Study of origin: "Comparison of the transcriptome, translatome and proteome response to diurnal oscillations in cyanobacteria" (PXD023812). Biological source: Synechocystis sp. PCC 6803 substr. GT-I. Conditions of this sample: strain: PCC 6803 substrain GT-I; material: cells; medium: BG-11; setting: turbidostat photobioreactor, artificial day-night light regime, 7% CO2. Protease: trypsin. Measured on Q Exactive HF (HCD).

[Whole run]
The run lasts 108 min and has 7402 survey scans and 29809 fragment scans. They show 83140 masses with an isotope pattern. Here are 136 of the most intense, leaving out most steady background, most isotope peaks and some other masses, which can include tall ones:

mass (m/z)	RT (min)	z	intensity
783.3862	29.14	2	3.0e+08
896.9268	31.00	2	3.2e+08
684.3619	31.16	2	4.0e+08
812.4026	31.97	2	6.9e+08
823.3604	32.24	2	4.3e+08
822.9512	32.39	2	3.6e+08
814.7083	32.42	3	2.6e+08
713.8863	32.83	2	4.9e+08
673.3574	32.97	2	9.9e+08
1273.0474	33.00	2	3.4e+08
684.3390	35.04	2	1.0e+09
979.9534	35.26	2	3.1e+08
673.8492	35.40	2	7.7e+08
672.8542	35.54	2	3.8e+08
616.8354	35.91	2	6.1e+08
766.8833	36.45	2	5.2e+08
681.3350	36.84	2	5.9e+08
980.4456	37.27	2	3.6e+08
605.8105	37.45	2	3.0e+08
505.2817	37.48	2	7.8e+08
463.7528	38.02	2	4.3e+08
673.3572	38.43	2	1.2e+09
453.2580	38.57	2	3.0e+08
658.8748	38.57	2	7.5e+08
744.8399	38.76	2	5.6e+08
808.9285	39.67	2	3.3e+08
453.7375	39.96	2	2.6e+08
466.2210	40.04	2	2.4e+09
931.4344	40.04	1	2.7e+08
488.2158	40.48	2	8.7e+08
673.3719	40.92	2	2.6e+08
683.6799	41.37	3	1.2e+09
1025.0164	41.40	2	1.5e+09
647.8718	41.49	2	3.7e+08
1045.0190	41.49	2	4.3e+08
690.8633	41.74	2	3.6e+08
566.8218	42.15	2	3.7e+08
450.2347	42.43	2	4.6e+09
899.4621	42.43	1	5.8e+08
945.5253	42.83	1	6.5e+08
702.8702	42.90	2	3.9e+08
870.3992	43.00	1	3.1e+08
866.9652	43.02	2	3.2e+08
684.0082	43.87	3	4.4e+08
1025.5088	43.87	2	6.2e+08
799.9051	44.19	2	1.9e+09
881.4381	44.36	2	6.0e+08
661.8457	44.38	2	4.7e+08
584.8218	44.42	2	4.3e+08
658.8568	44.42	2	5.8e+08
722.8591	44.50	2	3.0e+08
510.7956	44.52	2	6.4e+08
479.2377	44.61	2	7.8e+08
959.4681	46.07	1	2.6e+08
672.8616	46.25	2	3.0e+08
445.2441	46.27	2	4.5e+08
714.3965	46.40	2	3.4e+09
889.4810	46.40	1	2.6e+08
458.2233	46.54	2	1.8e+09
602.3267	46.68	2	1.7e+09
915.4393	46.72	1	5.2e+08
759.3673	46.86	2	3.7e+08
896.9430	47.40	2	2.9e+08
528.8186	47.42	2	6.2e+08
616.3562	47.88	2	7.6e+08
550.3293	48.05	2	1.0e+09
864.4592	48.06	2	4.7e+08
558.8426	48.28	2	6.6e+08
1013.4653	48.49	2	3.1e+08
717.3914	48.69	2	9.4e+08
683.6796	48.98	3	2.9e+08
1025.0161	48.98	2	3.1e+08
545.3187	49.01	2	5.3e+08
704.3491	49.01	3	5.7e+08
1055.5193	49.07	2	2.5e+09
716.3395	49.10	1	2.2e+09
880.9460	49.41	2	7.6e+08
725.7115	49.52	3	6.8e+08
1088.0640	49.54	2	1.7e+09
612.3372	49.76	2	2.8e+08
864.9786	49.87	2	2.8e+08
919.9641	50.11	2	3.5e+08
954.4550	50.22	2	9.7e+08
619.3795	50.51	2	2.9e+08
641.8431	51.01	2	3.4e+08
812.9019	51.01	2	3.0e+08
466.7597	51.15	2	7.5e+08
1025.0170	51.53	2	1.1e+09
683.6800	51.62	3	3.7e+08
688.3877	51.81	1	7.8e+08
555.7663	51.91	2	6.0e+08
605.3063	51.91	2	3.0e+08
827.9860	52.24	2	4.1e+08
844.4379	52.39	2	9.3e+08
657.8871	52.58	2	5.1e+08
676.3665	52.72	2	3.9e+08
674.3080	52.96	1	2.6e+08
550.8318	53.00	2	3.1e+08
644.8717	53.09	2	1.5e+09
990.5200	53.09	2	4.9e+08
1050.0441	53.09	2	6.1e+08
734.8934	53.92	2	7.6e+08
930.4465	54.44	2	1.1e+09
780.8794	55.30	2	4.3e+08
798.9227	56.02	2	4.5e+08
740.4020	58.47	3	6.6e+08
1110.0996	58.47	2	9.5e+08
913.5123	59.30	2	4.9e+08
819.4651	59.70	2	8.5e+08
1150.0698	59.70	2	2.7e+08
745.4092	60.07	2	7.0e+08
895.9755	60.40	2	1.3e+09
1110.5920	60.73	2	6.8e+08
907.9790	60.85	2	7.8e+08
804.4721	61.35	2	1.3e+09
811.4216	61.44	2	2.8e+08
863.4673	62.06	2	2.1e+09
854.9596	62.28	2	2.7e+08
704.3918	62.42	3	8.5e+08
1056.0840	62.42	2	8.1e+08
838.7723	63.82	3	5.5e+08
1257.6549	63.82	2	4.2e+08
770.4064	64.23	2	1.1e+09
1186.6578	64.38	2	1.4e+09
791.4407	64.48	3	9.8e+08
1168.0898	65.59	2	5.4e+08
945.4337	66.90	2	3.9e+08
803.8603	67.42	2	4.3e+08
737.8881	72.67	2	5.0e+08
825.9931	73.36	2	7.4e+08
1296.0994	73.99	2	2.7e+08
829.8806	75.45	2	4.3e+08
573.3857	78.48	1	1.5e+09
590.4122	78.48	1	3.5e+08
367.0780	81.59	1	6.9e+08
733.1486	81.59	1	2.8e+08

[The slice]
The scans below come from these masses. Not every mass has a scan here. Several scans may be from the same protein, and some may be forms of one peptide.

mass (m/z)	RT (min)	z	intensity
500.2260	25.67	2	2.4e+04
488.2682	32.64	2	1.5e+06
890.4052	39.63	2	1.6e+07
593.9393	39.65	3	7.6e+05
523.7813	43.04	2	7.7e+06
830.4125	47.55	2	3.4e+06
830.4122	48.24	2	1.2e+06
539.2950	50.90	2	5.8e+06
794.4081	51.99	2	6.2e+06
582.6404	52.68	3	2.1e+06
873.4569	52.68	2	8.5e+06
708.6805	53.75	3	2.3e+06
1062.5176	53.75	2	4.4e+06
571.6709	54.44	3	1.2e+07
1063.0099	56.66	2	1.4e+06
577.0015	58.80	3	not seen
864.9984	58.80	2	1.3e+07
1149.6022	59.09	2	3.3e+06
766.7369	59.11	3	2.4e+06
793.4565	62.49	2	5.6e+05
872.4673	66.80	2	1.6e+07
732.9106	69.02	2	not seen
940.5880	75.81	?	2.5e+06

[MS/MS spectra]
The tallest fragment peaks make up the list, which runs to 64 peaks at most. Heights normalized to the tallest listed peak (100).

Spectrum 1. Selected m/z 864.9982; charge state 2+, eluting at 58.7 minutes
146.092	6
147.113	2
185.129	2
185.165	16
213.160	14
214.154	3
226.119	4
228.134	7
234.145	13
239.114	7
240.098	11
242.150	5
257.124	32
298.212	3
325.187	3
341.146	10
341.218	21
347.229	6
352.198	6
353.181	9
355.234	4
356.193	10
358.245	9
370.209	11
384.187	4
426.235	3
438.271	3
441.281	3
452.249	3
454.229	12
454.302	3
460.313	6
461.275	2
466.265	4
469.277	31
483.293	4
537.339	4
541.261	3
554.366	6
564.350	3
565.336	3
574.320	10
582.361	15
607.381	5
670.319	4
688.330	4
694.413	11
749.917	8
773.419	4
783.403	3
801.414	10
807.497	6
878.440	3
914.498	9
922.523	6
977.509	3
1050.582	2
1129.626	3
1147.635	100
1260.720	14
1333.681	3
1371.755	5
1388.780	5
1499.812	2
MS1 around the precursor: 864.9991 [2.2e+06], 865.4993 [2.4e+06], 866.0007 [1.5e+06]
Fragment ions: 147.113 is y1, 234.145 is y2, 347.229 is y3, 460.313 is y4, 607.381 is y5, 694.413 is y6, 807.497 is y7, 922.523 is y8, 1050.582 is y9, 1147.635 is y10, 574.320 is y10++, 1260.720 is y11, 1388.780 is y12, 213.160 is b2, 341.218 is b3, 469.277 is b4, 582.361 is b5, 1129.626 is y10-H2O, 1371.755 is y12-NH3, 1499.812 is y13-NH3, 749.917 is y13-H2O++, 452.249 is b4-NH3, 564.350 is b5-H2O, 565.336 is b5-NH3, 185.165 is a2, 441.281 is a4, 554.366 is a5, 214.154 is internal-QL-CO, 226.119 is internal-PQ, 228.134 is internal-VQ, 242.150 is internal-QL, 257.124 is internal-QQ, 341.146 is internal-PQD, 356.193 is internal-VQQ, 370.209 is internal-QQL, 454.229 is internal-LPQD, 461.275 is internal-ISFL, 541.261 is internal-PQDIS, 688.330 is internal-PQDISF
Peptide: IVQQLPQDISFLISK
Reliability: high, 99%
Source protein: Slr1342 protein (slr1342, P74079)

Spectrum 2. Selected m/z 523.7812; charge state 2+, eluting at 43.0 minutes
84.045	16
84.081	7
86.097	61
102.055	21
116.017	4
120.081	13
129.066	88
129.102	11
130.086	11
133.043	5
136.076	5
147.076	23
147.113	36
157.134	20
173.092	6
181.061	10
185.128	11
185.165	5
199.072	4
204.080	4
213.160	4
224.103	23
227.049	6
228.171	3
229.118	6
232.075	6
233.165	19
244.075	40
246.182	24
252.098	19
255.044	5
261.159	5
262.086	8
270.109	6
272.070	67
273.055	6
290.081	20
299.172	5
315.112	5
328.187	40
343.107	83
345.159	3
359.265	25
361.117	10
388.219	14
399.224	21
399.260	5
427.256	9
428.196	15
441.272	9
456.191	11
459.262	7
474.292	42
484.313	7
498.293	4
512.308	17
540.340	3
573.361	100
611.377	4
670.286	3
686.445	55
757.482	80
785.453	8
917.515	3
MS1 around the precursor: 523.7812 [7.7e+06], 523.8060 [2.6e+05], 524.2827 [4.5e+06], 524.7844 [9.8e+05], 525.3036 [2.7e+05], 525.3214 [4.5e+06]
Fragment ions: 147.113 is y1, 246.182 is y2, 359.265 is y3, 474.292 is y4, 573.361 is y5, 686.445 is y6, 757.482 is y7, 917.515 is y8, 459.262 is y8++, 290.081 is b2, 361.117 is b3, 129.102 is y1-H2O, 130.086 is y1-NH3, 228.171 is y2-H2O, 272.070 is b2-H2O, 343.107 is b3-H2O, 456.191 is b4-H2O, 670.286 is b6-H2O, 102.055 is a1, 262.086 is a2, 157.134 is internal-AI-CO, 185.128 is internal-AI, 185.165 is internal-IV-CO, 204.080 is internal-C[Carbamidomethyl]A-CO, 213.160 is internal-IV, 229.118 is internal-DL, 232.075 is internal-C[Carbamidomethyl]A, 328.187 is internal-IVD, 345.159 is internal-C[Carbamidomethyl]AI, 399.224 is internal-AIVD, 427.256 is internal-VDLV, 441.272 is internal-IVDL, 84.045 is immonium E-H2O, 84.081 is immonium K-NH3, 86.097 is immonium L/I, 133.043 is immonium C(cam)
Peptide: EC[Carbamidomethyl]AIVDLVK
Reliability: high, 99%
Source protein: Bifunctional arginine dihydrolase/ornithine cyclodeaminase ArgZ (argZ, P74535)

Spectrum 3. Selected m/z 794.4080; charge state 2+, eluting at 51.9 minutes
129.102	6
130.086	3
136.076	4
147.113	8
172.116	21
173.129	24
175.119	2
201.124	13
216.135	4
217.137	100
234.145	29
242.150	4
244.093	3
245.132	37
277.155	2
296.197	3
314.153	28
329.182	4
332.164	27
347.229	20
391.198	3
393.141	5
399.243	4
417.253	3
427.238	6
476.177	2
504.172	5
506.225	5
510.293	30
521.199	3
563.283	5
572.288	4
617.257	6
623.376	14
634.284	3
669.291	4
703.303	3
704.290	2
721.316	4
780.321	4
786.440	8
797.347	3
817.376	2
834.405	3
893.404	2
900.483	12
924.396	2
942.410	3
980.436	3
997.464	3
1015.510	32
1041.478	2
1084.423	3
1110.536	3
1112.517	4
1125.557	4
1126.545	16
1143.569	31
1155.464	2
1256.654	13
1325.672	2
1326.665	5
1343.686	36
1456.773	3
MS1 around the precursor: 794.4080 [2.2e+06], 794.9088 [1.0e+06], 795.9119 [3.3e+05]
Fragment ions: 147.113 is y1, 234.145 is y2, 347.229 is y3, 510.293 is y4, 623.376 is y5, 786.440 is y6, 900.483 is y7, 1015.510 is y8, 1143.569 is y9, 572.288 is y9++, 1256.654 is y10, 1343.686 is y11, 1456.773 is y12, 245.132 is b2, 332.164 is b3, 129.102 is y1-H2O, 130.086 is y1-NH3, 216.135 is y2-H2O, 1125.557 is y9-H2O, 1126.545 is y9-NH3, 563.283 is y9-H2O++, 1325.672 is y11-H2O, 1326.665 is y11-NH3, 314.153 is b3-H2O, 427.238 is b4-H2O, 217.137 is a2, 173.129 is internal-LS-CO, 201.124 is internal-LS, 242.150 is internal-LQ, 244.093 is internal-QD, 277.155 is internal-YL, 329.182 is internal-SLQ, 391.198 is internal-NYL, 393.141 is internal-DNY, 506.225 is internal-DNYL, 521.199 is internal-QDNY, 136.076 is immonium Y
Peptide: MLSLQDNYLYLSK
Reliability: high, 99%
Source protein: Slr0912 protein (slr0912, Q55376)

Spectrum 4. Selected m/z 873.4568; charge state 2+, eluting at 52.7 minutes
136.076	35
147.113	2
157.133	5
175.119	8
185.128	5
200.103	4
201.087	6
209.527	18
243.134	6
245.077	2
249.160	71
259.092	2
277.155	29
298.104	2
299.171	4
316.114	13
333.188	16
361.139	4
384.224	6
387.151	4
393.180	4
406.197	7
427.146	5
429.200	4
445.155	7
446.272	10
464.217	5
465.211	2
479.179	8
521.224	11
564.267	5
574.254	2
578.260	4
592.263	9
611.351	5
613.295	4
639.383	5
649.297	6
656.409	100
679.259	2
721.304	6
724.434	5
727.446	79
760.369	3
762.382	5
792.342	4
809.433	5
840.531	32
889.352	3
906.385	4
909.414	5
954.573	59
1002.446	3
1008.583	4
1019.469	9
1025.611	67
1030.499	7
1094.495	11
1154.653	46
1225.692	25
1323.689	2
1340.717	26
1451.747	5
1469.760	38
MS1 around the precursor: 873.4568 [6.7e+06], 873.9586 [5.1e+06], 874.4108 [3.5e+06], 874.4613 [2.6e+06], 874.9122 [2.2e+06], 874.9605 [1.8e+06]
Fragment ions: 175.119 is y1, 333.188 is y3, 446.272 is y4, 656.409 is y6, 727.446 is y7, 840.531 is y8, 954.573 is y9, 1025.611 is y10, 1154.653 is y11, 1225.692 is y12, 1340.717 is y13, 1469.760 is y14, 277.155 is b2, 406.197 is b3, 521.224 is b4, 592.263 is b5, 721.304 is b6, 792.342 is b7, 906.385 is b8, 1019.469 is b9, 639.383 is y6-NH3, 1008.583 is y10-NH3, 1323.689 is y13-NH3, 1451.747 is y14-H2O, 574.254 is b5-H2O, 889.352 is b8-NH3, 1002.446 is b9-NH3, 249.160 is a2, 564.267 is a5, 157.133 is internal-LA-CO, 185.128 is internal-LA, 201.087 is internal-AE, 243.134 is internal-IE, 245.077 is internal-ED, 298.104 is internal-EDA-H2O, 299.171 is internal-ANL, 316.114 is internal-EDA, 387.151 is internal-DAEA, 429.200 is internal-IEDA, 445.155 is internal-EDAE, 136.076 is immonium Y
Peptide: YIEDAEANLAPILGTR
Reliability: high, 99%
Source protein: Slr0912 protein (slr0912, Q55376)

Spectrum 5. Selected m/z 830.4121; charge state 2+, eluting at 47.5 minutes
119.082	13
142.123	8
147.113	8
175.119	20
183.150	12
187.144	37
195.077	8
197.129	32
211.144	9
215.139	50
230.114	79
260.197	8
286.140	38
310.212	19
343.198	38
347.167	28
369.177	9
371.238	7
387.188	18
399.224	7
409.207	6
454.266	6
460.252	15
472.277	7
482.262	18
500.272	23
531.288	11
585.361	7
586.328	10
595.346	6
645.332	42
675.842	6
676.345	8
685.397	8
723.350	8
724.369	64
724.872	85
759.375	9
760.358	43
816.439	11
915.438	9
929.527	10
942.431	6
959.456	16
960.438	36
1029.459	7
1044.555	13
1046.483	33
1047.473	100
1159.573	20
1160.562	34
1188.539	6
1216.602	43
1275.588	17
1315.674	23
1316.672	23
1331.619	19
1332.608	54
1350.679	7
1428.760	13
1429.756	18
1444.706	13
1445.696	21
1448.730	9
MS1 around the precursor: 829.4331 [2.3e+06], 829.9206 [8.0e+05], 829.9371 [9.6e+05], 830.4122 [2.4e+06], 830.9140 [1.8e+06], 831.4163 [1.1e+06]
Fragment ions: 175.119 is y1, 347.167 is y3, 460.252 is y4, 531.288 is y5, 645.332 is y6, 760.358 is y7, 960.438 is y9, 1047.473 is y10, 1160.562 is y11, 1275.588 is y12, 1332.608 is y13, 1445.696 is y14, 723.350 is y14++, 215.139 is b2, 500.272 is b5, 942.431 is y9-H2O, 1029.459 is y10-H2O, 197.129 is b2-H2O, 310.212 is b3-H2O, 482.262 is b5-H2O, 595.346 is b6-H2O, 187.144 is a2, 472.277 is a5, 286.140 is internal-LGD, 387.188 is internal-TLGD, 399.224 is internal-LGDL
Peptide: ITLGDLSEAN[Deamidated]NALGDR
Reliability: high, 98%
Source protein: Slr1342 protein (slr1342, P74079)

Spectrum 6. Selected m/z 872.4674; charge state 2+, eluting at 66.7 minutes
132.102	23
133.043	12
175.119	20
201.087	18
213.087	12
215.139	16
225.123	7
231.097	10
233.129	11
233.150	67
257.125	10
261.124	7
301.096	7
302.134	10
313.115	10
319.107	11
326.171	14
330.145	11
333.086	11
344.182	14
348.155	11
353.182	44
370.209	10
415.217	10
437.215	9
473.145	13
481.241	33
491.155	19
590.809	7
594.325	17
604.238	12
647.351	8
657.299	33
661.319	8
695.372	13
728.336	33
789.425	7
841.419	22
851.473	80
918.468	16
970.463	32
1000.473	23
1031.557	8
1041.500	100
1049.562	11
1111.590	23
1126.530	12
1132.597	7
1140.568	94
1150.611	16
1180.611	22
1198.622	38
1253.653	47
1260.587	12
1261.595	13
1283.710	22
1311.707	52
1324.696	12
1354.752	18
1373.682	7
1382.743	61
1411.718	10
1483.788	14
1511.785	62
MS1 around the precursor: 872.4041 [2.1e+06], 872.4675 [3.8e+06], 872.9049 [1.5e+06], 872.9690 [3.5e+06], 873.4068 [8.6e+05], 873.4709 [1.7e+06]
Fragment ions: 132.102 is y1, 233.150 is y2, 1049.562 is y9, 1150.611 is y10, 225.123 is b2, 353.182 is b3, 481.241 is b4, 594.325 is b5, 695.372 is b6, 851.473 is b7, 1111.590 is b9, 1198.622 is b10, 1311.707 is b11, 1382.743 is b12, 1511.785 is b13, 215.139 is y2-H2O, 344.182 is y3-H2O, 415.217 is y4-H2O, 1031.557 is y9-H2O, 1132.597 is y10-H2O, 1180.611 is b10-H2O, 590.809 is b10-H2O++, 647.351 is b11-H2O++, 1283.710 is a11, 1354.752 is a12, 1483.788 is a13, 201.087 is internal-AE, 213.087 is internal-ET-H2O, 231.097 is internal-ET, 233.129 is internal-PY-CO, 257.125 is internal-QQ, 261.124 is internal-PY, 302.134 is internal-AET, 330.145 is internal-PYS-H2O, 348.155 is internal-PYS, 370.209 is internal-LQQ, 661.319 is internal-PYSLAE
Peptide: [Gln->pyro-Glu]-QLQQLTRPYSLAETL
Reliability: high, 99%
Source protein: Bifunctional arginine dihydrolase/ornithine cyclodeaminase ArgZ (argZ, P74535)
Further peaks fit a co-eluting peptide: GDC[Carbamidomethyl]SAIVAEIAGYFDR (2+, m/z 872.40): 175.119 is y1, 333.086 is b3, 437.215 is y3, 491.155 is b5, 604.238 is b6, 657.299 is y5, 728.336 is y6, 841.419 is y7, 970.463 is y8, 1041.500 is y9, 1140.568 is y10, 1253.653 is y11, 1324.696 is y12, 1411.718 is y13

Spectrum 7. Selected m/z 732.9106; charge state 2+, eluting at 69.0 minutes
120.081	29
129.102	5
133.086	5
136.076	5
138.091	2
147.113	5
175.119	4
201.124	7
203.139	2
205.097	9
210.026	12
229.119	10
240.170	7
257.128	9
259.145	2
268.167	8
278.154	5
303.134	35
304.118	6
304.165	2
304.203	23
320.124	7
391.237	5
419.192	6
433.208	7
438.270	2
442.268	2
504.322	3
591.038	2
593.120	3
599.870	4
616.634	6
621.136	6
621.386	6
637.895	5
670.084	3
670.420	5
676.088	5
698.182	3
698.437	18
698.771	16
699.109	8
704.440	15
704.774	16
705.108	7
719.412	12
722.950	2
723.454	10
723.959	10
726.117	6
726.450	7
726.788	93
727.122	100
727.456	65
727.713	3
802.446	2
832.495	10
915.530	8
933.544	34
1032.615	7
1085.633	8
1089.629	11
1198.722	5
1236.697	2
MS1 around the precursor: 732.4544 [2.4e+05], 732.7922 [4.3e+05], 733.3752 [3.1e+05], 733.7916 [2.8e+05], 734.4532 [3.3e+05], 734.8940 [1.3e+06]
Fragment ions: 147.113 is y1, 278.154 is y2, 391.237 is y3, 504.322 is y4, 719.412 is y6, 832.495 is y7, 933.544 is y8, 1032.615 is y9, 1089.629 is y10, 1236.697 is y11, 229.119 is b2, 433.208 is b4, 129.102 is y1-H2O, 915.530 is y8-H2O, 201.124 is a2, 304.165 is internal-FGV, 320.124 is internal-DFG, 419.192 is internal-DFGV, 442.268 is internal-LSQL, 120.081 is immonium F
Peptide: LDFGVTLSQLLMK
Reliability: high, 99%
Source protein: Slr1342 protein (slr1342, P74079)

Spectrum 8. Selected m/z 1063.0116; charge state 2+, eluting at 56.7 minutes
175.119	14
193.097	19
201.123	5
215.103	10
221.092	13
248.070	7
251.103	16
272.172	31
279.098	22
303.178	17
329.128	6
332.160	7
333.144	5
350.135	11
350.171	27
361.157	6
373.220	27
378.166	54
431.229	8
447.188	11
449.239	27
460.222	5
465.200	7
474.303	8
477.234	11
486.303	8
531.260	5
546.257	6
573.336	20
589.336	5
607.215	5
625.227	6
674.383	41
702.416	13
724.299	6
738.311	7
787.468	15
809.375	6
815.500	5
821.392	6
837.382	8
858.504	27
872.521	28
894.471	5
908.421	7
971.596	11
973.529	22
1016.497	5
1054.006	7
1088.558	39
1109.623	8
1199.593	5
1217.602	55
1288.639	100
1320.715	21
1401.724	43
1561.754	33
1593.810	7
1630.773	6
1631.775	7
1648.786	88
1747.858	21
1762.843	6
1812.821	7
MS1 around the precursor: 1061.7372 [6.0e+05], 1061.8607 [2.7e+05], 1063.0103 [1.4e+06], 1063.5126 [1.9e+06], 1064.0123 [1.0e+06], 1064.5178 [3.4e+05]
Fragment ions: 175.119 is y1, 272.172 is y2, 373.220 is y3, 486.303 is y4, 573.336 is y5, 674.383 is y6, 787.468 is y7, 858.504 is y8, 973.529 is y9, 1088.558 is y10, 1217.602 is y11, 1288.639 is y12, 1401.724 is y13, 1561.754 is y14, 1648.786 is y15, 1747.858 is y16, 215.103 is b2, 378.166 is b3, 477.234 is b4, 724.299 is b6, 837.382 is b7, 908.421 is b8, 1199.593 is y11-H2O, 1630.773 is y15-H2O, 546.257 is b5-H2O, 350.171 is a3, 449.239 is a4, 1054.006 is p-H2O++, 201.123 is internal-SL, 248.070 is internal-SC[Carbamidomethyl], 251.103 is internal-N[Deamidated]Y-CO, 279.098 is internal-N[Deamidated]Y, 361.157 is internal-SC[Carbamidomethyl]L, 460.222 is internal-VSC[Carbamidomethyl]L, 465.200 is internal-N[Deamidated]YVS, 1631.775 is y15-H2O M+1
Peptide: VN[Deamidated]YVSC[Carbamidomethyl]LAEDDAITSLTPR
Reliability: fairly high, 95%
Source protein: Metalloprotease slr1322 (slr1322, P74002)

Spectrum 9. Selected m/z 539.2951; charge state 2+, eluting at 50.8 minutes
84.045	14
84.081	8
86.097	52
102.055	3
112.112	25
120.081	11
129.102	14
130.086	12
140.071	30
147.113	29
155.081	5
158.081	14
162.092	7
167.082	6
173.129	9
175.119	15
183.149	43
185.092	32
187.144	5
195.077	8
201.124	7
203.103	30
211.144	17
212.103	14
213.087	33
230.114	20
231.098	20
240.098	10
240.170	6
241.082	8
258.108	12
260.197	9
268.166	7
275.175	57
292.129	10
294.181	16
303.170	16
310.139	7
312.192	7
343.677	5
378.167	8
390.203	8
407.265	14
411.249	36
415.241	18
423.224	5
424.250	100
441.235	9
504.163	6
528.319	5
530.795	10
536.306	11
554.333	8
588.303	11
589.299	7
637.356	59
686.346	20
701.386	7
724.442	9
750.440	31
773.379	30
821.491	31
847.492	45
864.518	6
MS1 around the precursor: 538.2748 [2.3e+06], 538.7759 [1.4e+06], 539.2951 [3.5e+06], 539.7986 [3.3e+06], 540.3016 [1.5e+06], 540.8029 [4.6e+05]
Fragment ions: 147.113 is y1, 260.197 is y2, 407.265 is y3, 536.306 is y4, 637.356 is y5, 750.440 is y6, 847.492 is y7, 424.250 is y7++, 231.098 is b2, 441.235 is b4, 129.102 is y1-H2O, 130.086 is y1-NH3, 415.241 is y7-H2O++, 213.087 is b2-H2O, 310.139 is b3-H2O, 423.224 is b4-H2O, 102.055 is a1, 203.103 is a2, 183.149 is internal-PL-CO, 211.144 is internal-PL, 294.181 is internal-TPL-H2O, 312.192 is internal-TPL, 378.167 is internal-TEF, 390.203 is internal-EFL, 588.303 is internal-PLTEF, 701.386 is internal-PLTEFL, 84.045 is immonium E-H2O, 84.081 is immonium K-NH3, 86.097 is immonium L/I, 120.081 is immonium F
Peptide: ETPLTEFLK
Reliability: high, 99%
Source protein: Bifunctional arginine dihydrolase/ornithine cyclodeaminase ArgZ (argZ, P74535)

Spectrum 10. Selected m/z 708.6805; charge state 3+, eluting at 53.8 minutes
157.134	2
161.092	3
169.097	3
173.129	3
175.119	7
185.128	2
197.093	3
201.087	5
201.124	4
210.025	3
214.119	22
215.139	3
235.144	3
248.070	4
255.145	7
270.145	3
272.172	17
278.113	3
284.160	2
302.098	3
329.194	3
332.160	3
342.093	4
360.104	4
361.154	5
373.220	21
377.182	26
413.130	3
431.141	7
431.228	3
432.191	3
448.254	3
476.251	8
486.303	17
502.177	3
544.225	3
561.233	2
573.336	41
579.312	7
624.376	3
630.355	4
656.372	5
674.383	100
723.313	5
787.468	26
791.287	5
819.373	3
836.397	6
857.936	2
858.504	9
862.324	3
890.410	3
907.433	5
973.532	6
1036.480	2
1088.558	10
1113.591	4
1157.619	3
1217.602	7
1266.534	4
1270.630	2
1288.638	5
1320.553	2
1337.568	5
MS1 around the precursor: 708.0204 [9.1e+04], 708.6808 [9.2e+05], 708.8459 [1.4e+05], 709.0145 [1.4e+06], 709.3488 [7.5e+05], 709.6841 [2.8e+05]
Against scan 8, this peptide measures about 0.99 Da lighter. Recurring here: scan 8's y5, y6, y7, y8, y9, y10, y11 and y12. Shifted by that mass: scan 8's b2 to 214.119, b3 to 377.182, b4 to 476.251, b6 to 723.313, b7 to 836.397.
Fragment ions: 175.119 is y1, 272.172 is y2, 373.220 is y3, 486.303 is y4, 573.336 is y5, 674.383 is y6, 787.468 is y7, 858.504 is y8, 973.532 is y9, 1088.558 is y10, 1217.602 is y11, 1288.638 is y12, 214.119 is b2, 377.182 is b3, 476.251 is b4, 723.313 is b6, 836.397 is b7, 907.433 is b8, 1036.480 is b9, 1266.534 is b11, 1337.568 is b12, 255.145 is y2-NH3, 235.144 is y4-NH3++, 656.372 is y6-H2O, 1270.630 is y12-H2O, 197.093 is b2-NH3, 819.373 is b7-NH3, 890.410 is b8-NH3, 1320.553 is b12-NH3, 448.254 is a4, 157.134 is internal-LA-CO, 173.129 is internal-SL-CO, 185.128 is internal-LA, 201.087 is internal-AE, 201.124 is internal-SL, 215.139 is internal-IT, 248.070 is internal-SC[Carbamidomethyl], 278.113 is internal-NY, 302.098 is internal-DDA, 342.093 is internal-EDD-H2O, 360.104 is internal-EDD, 361.154 is internal-SC[Carbamidomethyl]L, 431.141 is internal-AEDD, 432.191 is internal-SC[Carbamidomethyl]LA
Peptide: VNYVSC[Carbamidomethyl]LAEDDAITSLTPR
Reliability: high, 99%
Source protein: Metalloprotease slr1322 (slr1322, P74002)

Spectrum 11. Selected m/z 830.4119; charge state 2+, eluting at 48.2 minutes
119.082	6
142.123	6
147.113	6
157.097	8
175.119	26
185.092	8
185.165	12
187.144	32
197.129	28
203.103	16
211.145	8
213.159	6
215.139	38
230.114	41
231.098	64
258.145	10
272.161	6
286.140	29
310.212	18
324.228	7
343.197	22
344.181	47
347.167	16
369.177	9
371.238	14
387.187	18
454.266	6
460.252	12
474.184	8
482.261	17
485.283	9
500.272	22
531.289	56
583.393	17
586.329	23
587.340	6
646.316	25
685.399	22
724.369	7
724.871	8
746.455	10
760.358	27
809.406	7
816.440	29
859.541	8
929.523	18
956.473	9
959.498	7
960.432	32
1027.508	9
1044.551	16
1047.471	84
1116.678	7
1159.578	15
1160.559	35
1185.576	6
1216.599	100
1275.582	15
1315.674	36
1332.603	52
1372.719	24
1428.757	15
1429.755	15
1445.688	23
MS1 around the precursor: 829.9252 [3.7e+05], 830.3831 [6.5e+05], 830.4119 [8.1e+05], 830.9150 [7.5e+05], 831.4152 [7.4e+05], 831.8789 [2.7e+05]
The same precursor as scan 5. A modification may sit on another residue here, which would move the fragments between the two sites. Recurring here: that scan's y5, y7, y9, y10, y11, y12, y13 and y14.
Fragment ions: 175.119 is y1, 347.167 is y3, 460.252 is y4, 531.289 is y5, 646.316 is y6, 760.358 is y7, 960.432 is y9, 1047.471 is y10, 1160.559 is y11, 1275.582 is y12, 1332.603 is y13, 1445.688 is y14, 215.139 is b2, 500.272 is b5, 197.129 is b2-H2O, 310.212 is b3-H2O, 482.261 is b5-H2O, 187.144 is a2, 272.161 is internal-TLG, 286.140 is internal-LGD, 387.187 is internal-TLGD
Peptide: ITLGDLSEANN[Deamidated]ALGDR
Reliability: high, 99%
Source protein: Slr1342 protein (slr1342, P74079)

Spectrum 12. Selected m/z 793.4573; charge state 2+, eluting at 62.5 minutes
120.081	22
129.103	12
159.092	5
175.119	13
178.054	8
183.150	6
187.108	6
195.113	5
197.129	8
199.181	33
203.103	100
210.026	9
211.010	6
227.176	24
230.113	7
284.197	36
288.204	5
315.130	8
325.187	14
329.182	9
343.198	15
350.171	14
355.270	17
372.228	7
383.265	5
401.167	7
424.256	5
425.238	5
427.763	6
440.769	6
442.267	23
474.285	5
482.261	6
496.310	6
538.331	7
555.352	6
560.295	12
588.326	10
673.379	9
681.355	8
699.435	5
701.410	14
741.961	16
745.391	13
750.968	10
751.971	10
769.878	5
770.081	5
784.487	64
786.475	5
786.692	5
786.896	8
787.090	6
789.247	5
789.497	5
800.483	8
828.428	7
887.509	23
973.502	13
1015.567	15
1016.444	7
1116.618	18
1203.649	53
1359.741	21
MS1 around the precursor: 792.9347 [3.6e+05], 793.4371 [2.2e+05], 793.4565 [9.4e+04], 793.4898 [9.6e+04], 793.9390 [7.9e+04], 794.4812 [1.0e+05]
Fragment ions: 175.119 is y1, 288.204 is y2, 474.285 is y3, 588.326 is y4, 701.410 is y5, 800.483 is y6, 887.509 is y7, 1015.567 is y8, 1116.618 is y9, 1203.649 is y10, 1359.741 is y12, 227.176 is b2, 284.197 is b3, 383.265 is b4, 199.181 is a2, 355.270 is a4, 159.092 is immonium W
Peptide: LLGVSTQSVLNWIR
Reliability: high, 99%
Source protein: Transposase (slr2095, P73923)

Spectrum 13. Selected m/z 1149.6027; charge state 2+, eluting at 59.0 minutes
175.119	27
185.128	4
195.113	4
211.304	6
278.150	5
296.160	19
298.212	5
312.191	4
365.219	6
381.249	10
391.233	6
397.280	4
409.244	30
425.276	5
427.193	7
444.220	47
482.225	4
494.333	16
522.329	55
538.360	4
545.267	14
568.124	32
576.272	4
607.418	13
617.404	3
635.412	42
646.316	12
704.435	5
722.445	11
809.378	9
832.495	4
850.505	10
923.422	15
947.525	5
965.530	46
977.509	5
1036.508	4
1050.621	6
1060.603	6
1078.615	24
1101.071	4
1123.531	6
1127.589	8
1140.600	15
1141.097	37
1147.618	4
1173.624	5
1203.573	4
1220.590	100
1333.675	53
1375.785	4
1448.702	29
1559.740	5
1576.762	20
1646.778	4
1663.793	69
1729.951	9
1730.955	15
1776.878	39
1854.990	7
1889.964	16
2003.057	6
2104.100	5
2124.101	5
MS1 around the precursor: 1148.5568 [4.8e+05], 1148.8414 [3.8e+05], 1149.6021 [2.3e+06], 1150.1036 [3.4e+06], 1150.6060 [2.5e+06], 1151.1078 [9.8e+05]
Fragment ions: 175.119 is y1, 444.220 is y4, 545.267 is y5, 646.316 is y6, 809.378 is y7, 923.422 is y8, 1036.508 is y9, 1123.531 is y10, 1220.590 is y11, 1333.675 is y12, 1448.702 is y13, 1576.762 is y14, 1663.793 is y15, 1776.878 is y16, 1889.964 is y17, 2003.057 is y18, 2104.100 is y19, 1101.071 is y20++, 195.113 is b2, 296.160 is b3, 409.244 is b4, 522.329 is b5, 635.412 is b6, 722.445 is b7, 850.505 is b8, 965.530 is b9, 1078.615 is b10, 1375.785 is b13, 1854.990 is b17, 2124.101 is b20, 427.193 is y4-NH3, 1203.573 is y11-NH3, 1559.740 is y14-NH3, 1646.778 is y15-NH3, 278.150 is b3-H2O, 391.233 is b4-H2O, 617.404 is b6-H2O, 704.435 is b7-H2O, 832.495 is b8-H2O, 947.525 is b9-H2O, 1060.603 is b10-H2O, 381.249 is a4, 494.333 is a5, 607.418 is a6, 1050.621 is a10, 1140.600 is p-H2O++, 1141.097 is p-NH3++, 312.191 is internal-PTL, 425.276 is internal-PTLL, 538.360 is internal-PTLLL
Peptide: PPTLLLSQDLPSLNYTTPGDR
Reliability: high, 99%
Source protein: Metalloprotease slr1322 (slr1322, P74002)

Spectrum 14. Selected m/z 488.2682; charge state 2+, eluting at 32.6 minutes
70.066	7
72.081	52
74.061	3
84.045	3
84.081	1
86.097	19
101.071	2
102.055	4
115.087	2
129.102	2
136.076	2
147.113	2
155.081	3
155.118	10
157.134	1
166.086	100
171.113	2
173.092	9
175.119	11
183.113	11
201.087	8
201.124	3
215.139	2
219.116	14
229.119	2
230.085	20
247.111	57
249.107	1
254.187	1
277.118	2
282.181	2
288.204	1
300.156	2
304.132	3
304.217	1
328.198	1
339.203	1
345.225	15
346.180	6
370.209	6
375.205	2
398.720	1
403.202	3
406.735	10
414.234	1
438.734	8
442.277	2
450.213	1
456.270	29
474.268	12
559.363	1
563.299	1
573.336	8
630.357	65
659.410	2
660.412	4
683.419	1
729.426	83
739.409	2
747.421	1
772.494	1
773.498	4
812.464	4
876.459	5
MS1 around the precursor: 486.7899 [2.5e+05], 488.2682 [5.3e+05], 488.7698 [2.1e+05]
Fragment ions: 175.119 is y1, 288.204 is y2, 345.225 is y3, 474.268 is y4, 573.336 is y5, 630.357 is y6, 729.426 is y7, 876.459 is y8, 438.734 is y8++, 247.111 is b2, 346.180 is b3, 403.202 is b4, 328.198 is y3-NH3, 812.464 is y8-CH4SO, 406.735 is y8-CH4SO++, 183.113 is b2-CH4SO, 282.181 is b3-CH4SO, 339.203 is b4-CH4SO, 219.116 is a2, 375.205 is a4, 456.270 is p-CH4SO++, 171.113 is internal-GI, 201.124 is internal-VE-CO, 229.119 is internal-VE, 300.156 is internal-EGI, 304.132 is internal-M[Oxidation]VG, 72.081 is immonium V, 84.045 is immonium E-H2O, 86.097 is immonium L/I, 102.055 is immonium E
Peptide: VM[Oxidation]VGVEGIR
Reliability: high, 99%
Source protein: Bifunctional arginine dihydrolase/ornithine cyclodeaminase ArgZ (argZ, P74535)

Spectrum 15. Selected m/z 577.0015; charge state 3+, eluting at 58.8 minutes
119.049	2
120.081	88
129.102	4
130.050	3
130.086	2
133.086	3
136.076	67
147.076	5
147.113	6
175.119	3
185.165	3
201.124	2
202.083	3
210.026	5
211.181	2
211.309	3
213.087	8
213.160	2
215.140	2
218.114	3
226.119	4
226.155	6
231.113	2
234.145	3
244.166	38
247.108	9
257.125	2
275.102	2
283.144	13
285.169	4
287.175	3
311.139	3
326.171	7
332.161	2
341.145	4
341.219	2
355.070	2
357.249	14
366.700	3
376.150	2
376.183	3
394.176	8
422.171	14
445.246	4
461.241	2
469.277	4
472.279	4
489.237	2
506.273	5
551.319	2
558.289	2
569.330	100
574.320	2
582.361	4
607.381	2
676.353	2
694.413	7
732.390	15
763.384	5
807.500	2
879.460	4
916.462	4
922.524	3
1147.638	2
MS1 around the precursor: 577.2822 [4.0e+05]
The same neutral mass as scan 1, in a different charge state and at about the same time. The peaks in common include scan 1's y1, y2, y5, y6, y7, y8, y10 and y10++.
Fragment ions: 147.113 is y1, 234.145 is y2, 607.381 is y5, 694.413 is y6, 807.500 is y7, 922.524 is y8, 1147.638 is y10, 574.320 is y10++, 213.160 is b2, 341.219 is b3, 469.277 is b4, 582.361 is b5, 129.102 is y1-H2O, 130.086 is y1-NH3, 185.165 is a2, 341.145 is internal-PQD, 120.081 is immonium F
Peptide: IVQQLPQDISFLISK
Reliability: high, 99%
Source protein: Slr1342 protein (slr1342, P74079)

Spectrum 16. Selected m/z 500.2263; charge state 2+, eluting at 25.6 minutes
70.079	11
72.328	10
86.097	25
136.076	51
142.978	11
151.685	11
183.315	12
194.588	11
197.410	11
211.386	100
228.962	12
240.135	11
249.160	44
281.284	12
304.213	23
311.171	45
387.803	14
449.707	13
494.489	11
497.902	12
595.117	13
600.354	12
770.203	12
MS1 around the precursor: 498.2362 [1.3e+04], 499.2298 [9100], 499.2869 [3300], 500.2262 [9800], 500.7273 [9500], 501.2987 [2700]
Fragment ions: none made
Peptide: not identified

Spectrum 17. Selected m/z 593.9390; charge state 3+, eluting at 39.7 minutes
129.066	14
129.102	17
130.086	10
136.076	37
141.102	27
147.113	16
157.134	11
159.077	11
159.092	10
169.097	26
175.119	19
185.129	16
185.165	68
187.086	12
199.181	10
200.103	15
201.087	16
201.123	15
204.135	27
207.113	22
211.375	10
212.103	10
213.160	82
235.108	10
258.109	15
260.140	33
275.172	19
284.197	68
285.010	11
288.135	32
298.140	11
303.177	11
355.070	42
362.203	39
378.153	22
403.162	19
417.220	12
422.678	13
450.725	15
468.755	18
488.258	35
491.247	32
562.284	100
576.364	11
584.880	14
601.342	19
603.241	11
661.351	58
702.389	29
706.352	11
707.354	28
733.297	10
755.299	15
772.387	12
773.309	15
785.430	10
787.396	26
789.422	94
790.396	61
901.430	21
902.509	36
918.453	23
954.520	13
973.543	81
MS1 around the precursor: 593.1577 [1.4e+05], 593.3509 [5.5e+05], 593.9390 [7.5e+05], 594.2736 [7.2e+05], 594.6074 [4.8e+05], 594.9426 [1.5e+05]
Fragment ions: 147.113 is y1, 204.135 is y2, 275.172 is y3, 362.203 is y4, 491.247 is y5, 562.284 is y6, 661.351 is y7, 790.396 is y8, 918.453 is y9, 288.135 is b2, 403.162 is b3, 603.241 is b5, 129.102 is y1-H2O, 130.086 is y1-NH3, 772.387 is y8-H2O, 901.430 is y9-NH3, 450.725 is y9-H2O++, 773.309 is b7-H2O, 260.140 is a2, 159.092 is immonium W
Peptide: TWDAETSAQEVAESAGK
Reliability: high, 99%
Source protein: Metalloprotease slr1322 (slr1322, P74002)

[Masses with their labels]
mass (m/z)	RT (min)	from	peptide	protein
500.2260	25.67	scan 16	unknown	-
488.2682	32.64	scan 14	VM[Oxidation]VGVEGIR	argZ
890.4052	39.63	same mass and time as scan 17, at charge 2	TWDAETSAQEVAESAGK	slr1322
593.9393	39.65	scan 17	TWDAETSAQEVAESAGK	slr1322
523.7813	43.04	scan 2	EC[Carbamidomethyl]AIVDLVK	argZ
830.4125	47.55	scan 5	ITLGDLSEAN[Deamidated]NALGDR	Slr1342 protein (P74079)
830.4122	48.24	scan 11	ITLGDLSEANN[Deamidated]ALGDR	Slr1342 protein (P74079)
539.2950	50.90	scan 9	ETPLTEFLK	argZ
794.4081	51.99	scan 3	MLSLQDNYLYLSK	Slr0912 protein (Q55376)
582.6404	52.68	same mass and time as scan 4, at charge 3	YIEDAEANLAPILGTR	Slr0912 protein (Q55376)
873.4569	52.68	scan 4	YIEDAEANLAPILGTR	Slr0912 protein (Q55376)
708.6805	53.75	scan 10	VNYVSC[Carbamidomethyl]LAEDDAITSLTPR	slr1322
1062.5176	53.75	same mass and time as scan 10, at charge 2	VNYVSC[Carbamidomethyl]LAEDDAITSLTPR	slr1322
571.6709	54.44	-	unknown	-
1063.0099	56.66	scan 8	VN[Deamidated]YVSC[Carbamidomethyl]LAEDDAITSLTPR	slr1322
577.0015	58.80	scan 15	IVQQLPQDISFLISK	Slr1342 protein (P74079)
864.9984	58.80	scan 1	IVQQLPQDISFLISK	Slr1342 protein (P74079)
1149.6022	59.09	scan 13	PPTLLLSQDLPSLNYTTPGDR	slr1322
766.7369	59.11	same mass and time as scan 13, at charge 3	PPTLLLSQDLPSLNYTTPGDR	slr1322
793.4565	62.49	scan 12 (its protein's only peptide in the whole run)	LLGVSTQSVLNWIR	Transposase (P73923) (rests on one peptide)
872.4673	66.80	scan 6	[Gln->pyro-Glu]-QLQQLTRPYSLAETL	argZ
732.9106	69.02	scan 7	LDFGVTLSQLLMK	Slr1342 protein (P74079)
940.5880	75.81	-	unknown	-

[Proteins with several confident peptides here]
- Scans 1, 5, 7, 11 and 15: 3 peptides of Slr1342 protein (slr1342, P74079). These scans cover residues 180-195 and 347-374 of its 445 residues.
- Scans 2, 6, 9 and 14: 4 peptides of Bifunctional arginine dihydrolase/ornithine cyclodeaminase ArgZ (argZ, P74535). These scans cover residues 50-58, 249-257, 431-439 and 691-705 of its 705 residues.
- Scans 3 and 4: 2 peptides of Slr0912 protein (slr0912, Q55376). These scans cover residues 1-13 and 84-99 of its 258 residues.
- Scans 8, 10, 13 and 17: 3 peptides of Metalloprotease slr1322 (slr1322, P74002). These scans cover residues 2-22, 53-71 and 232-248 of its 489 residues.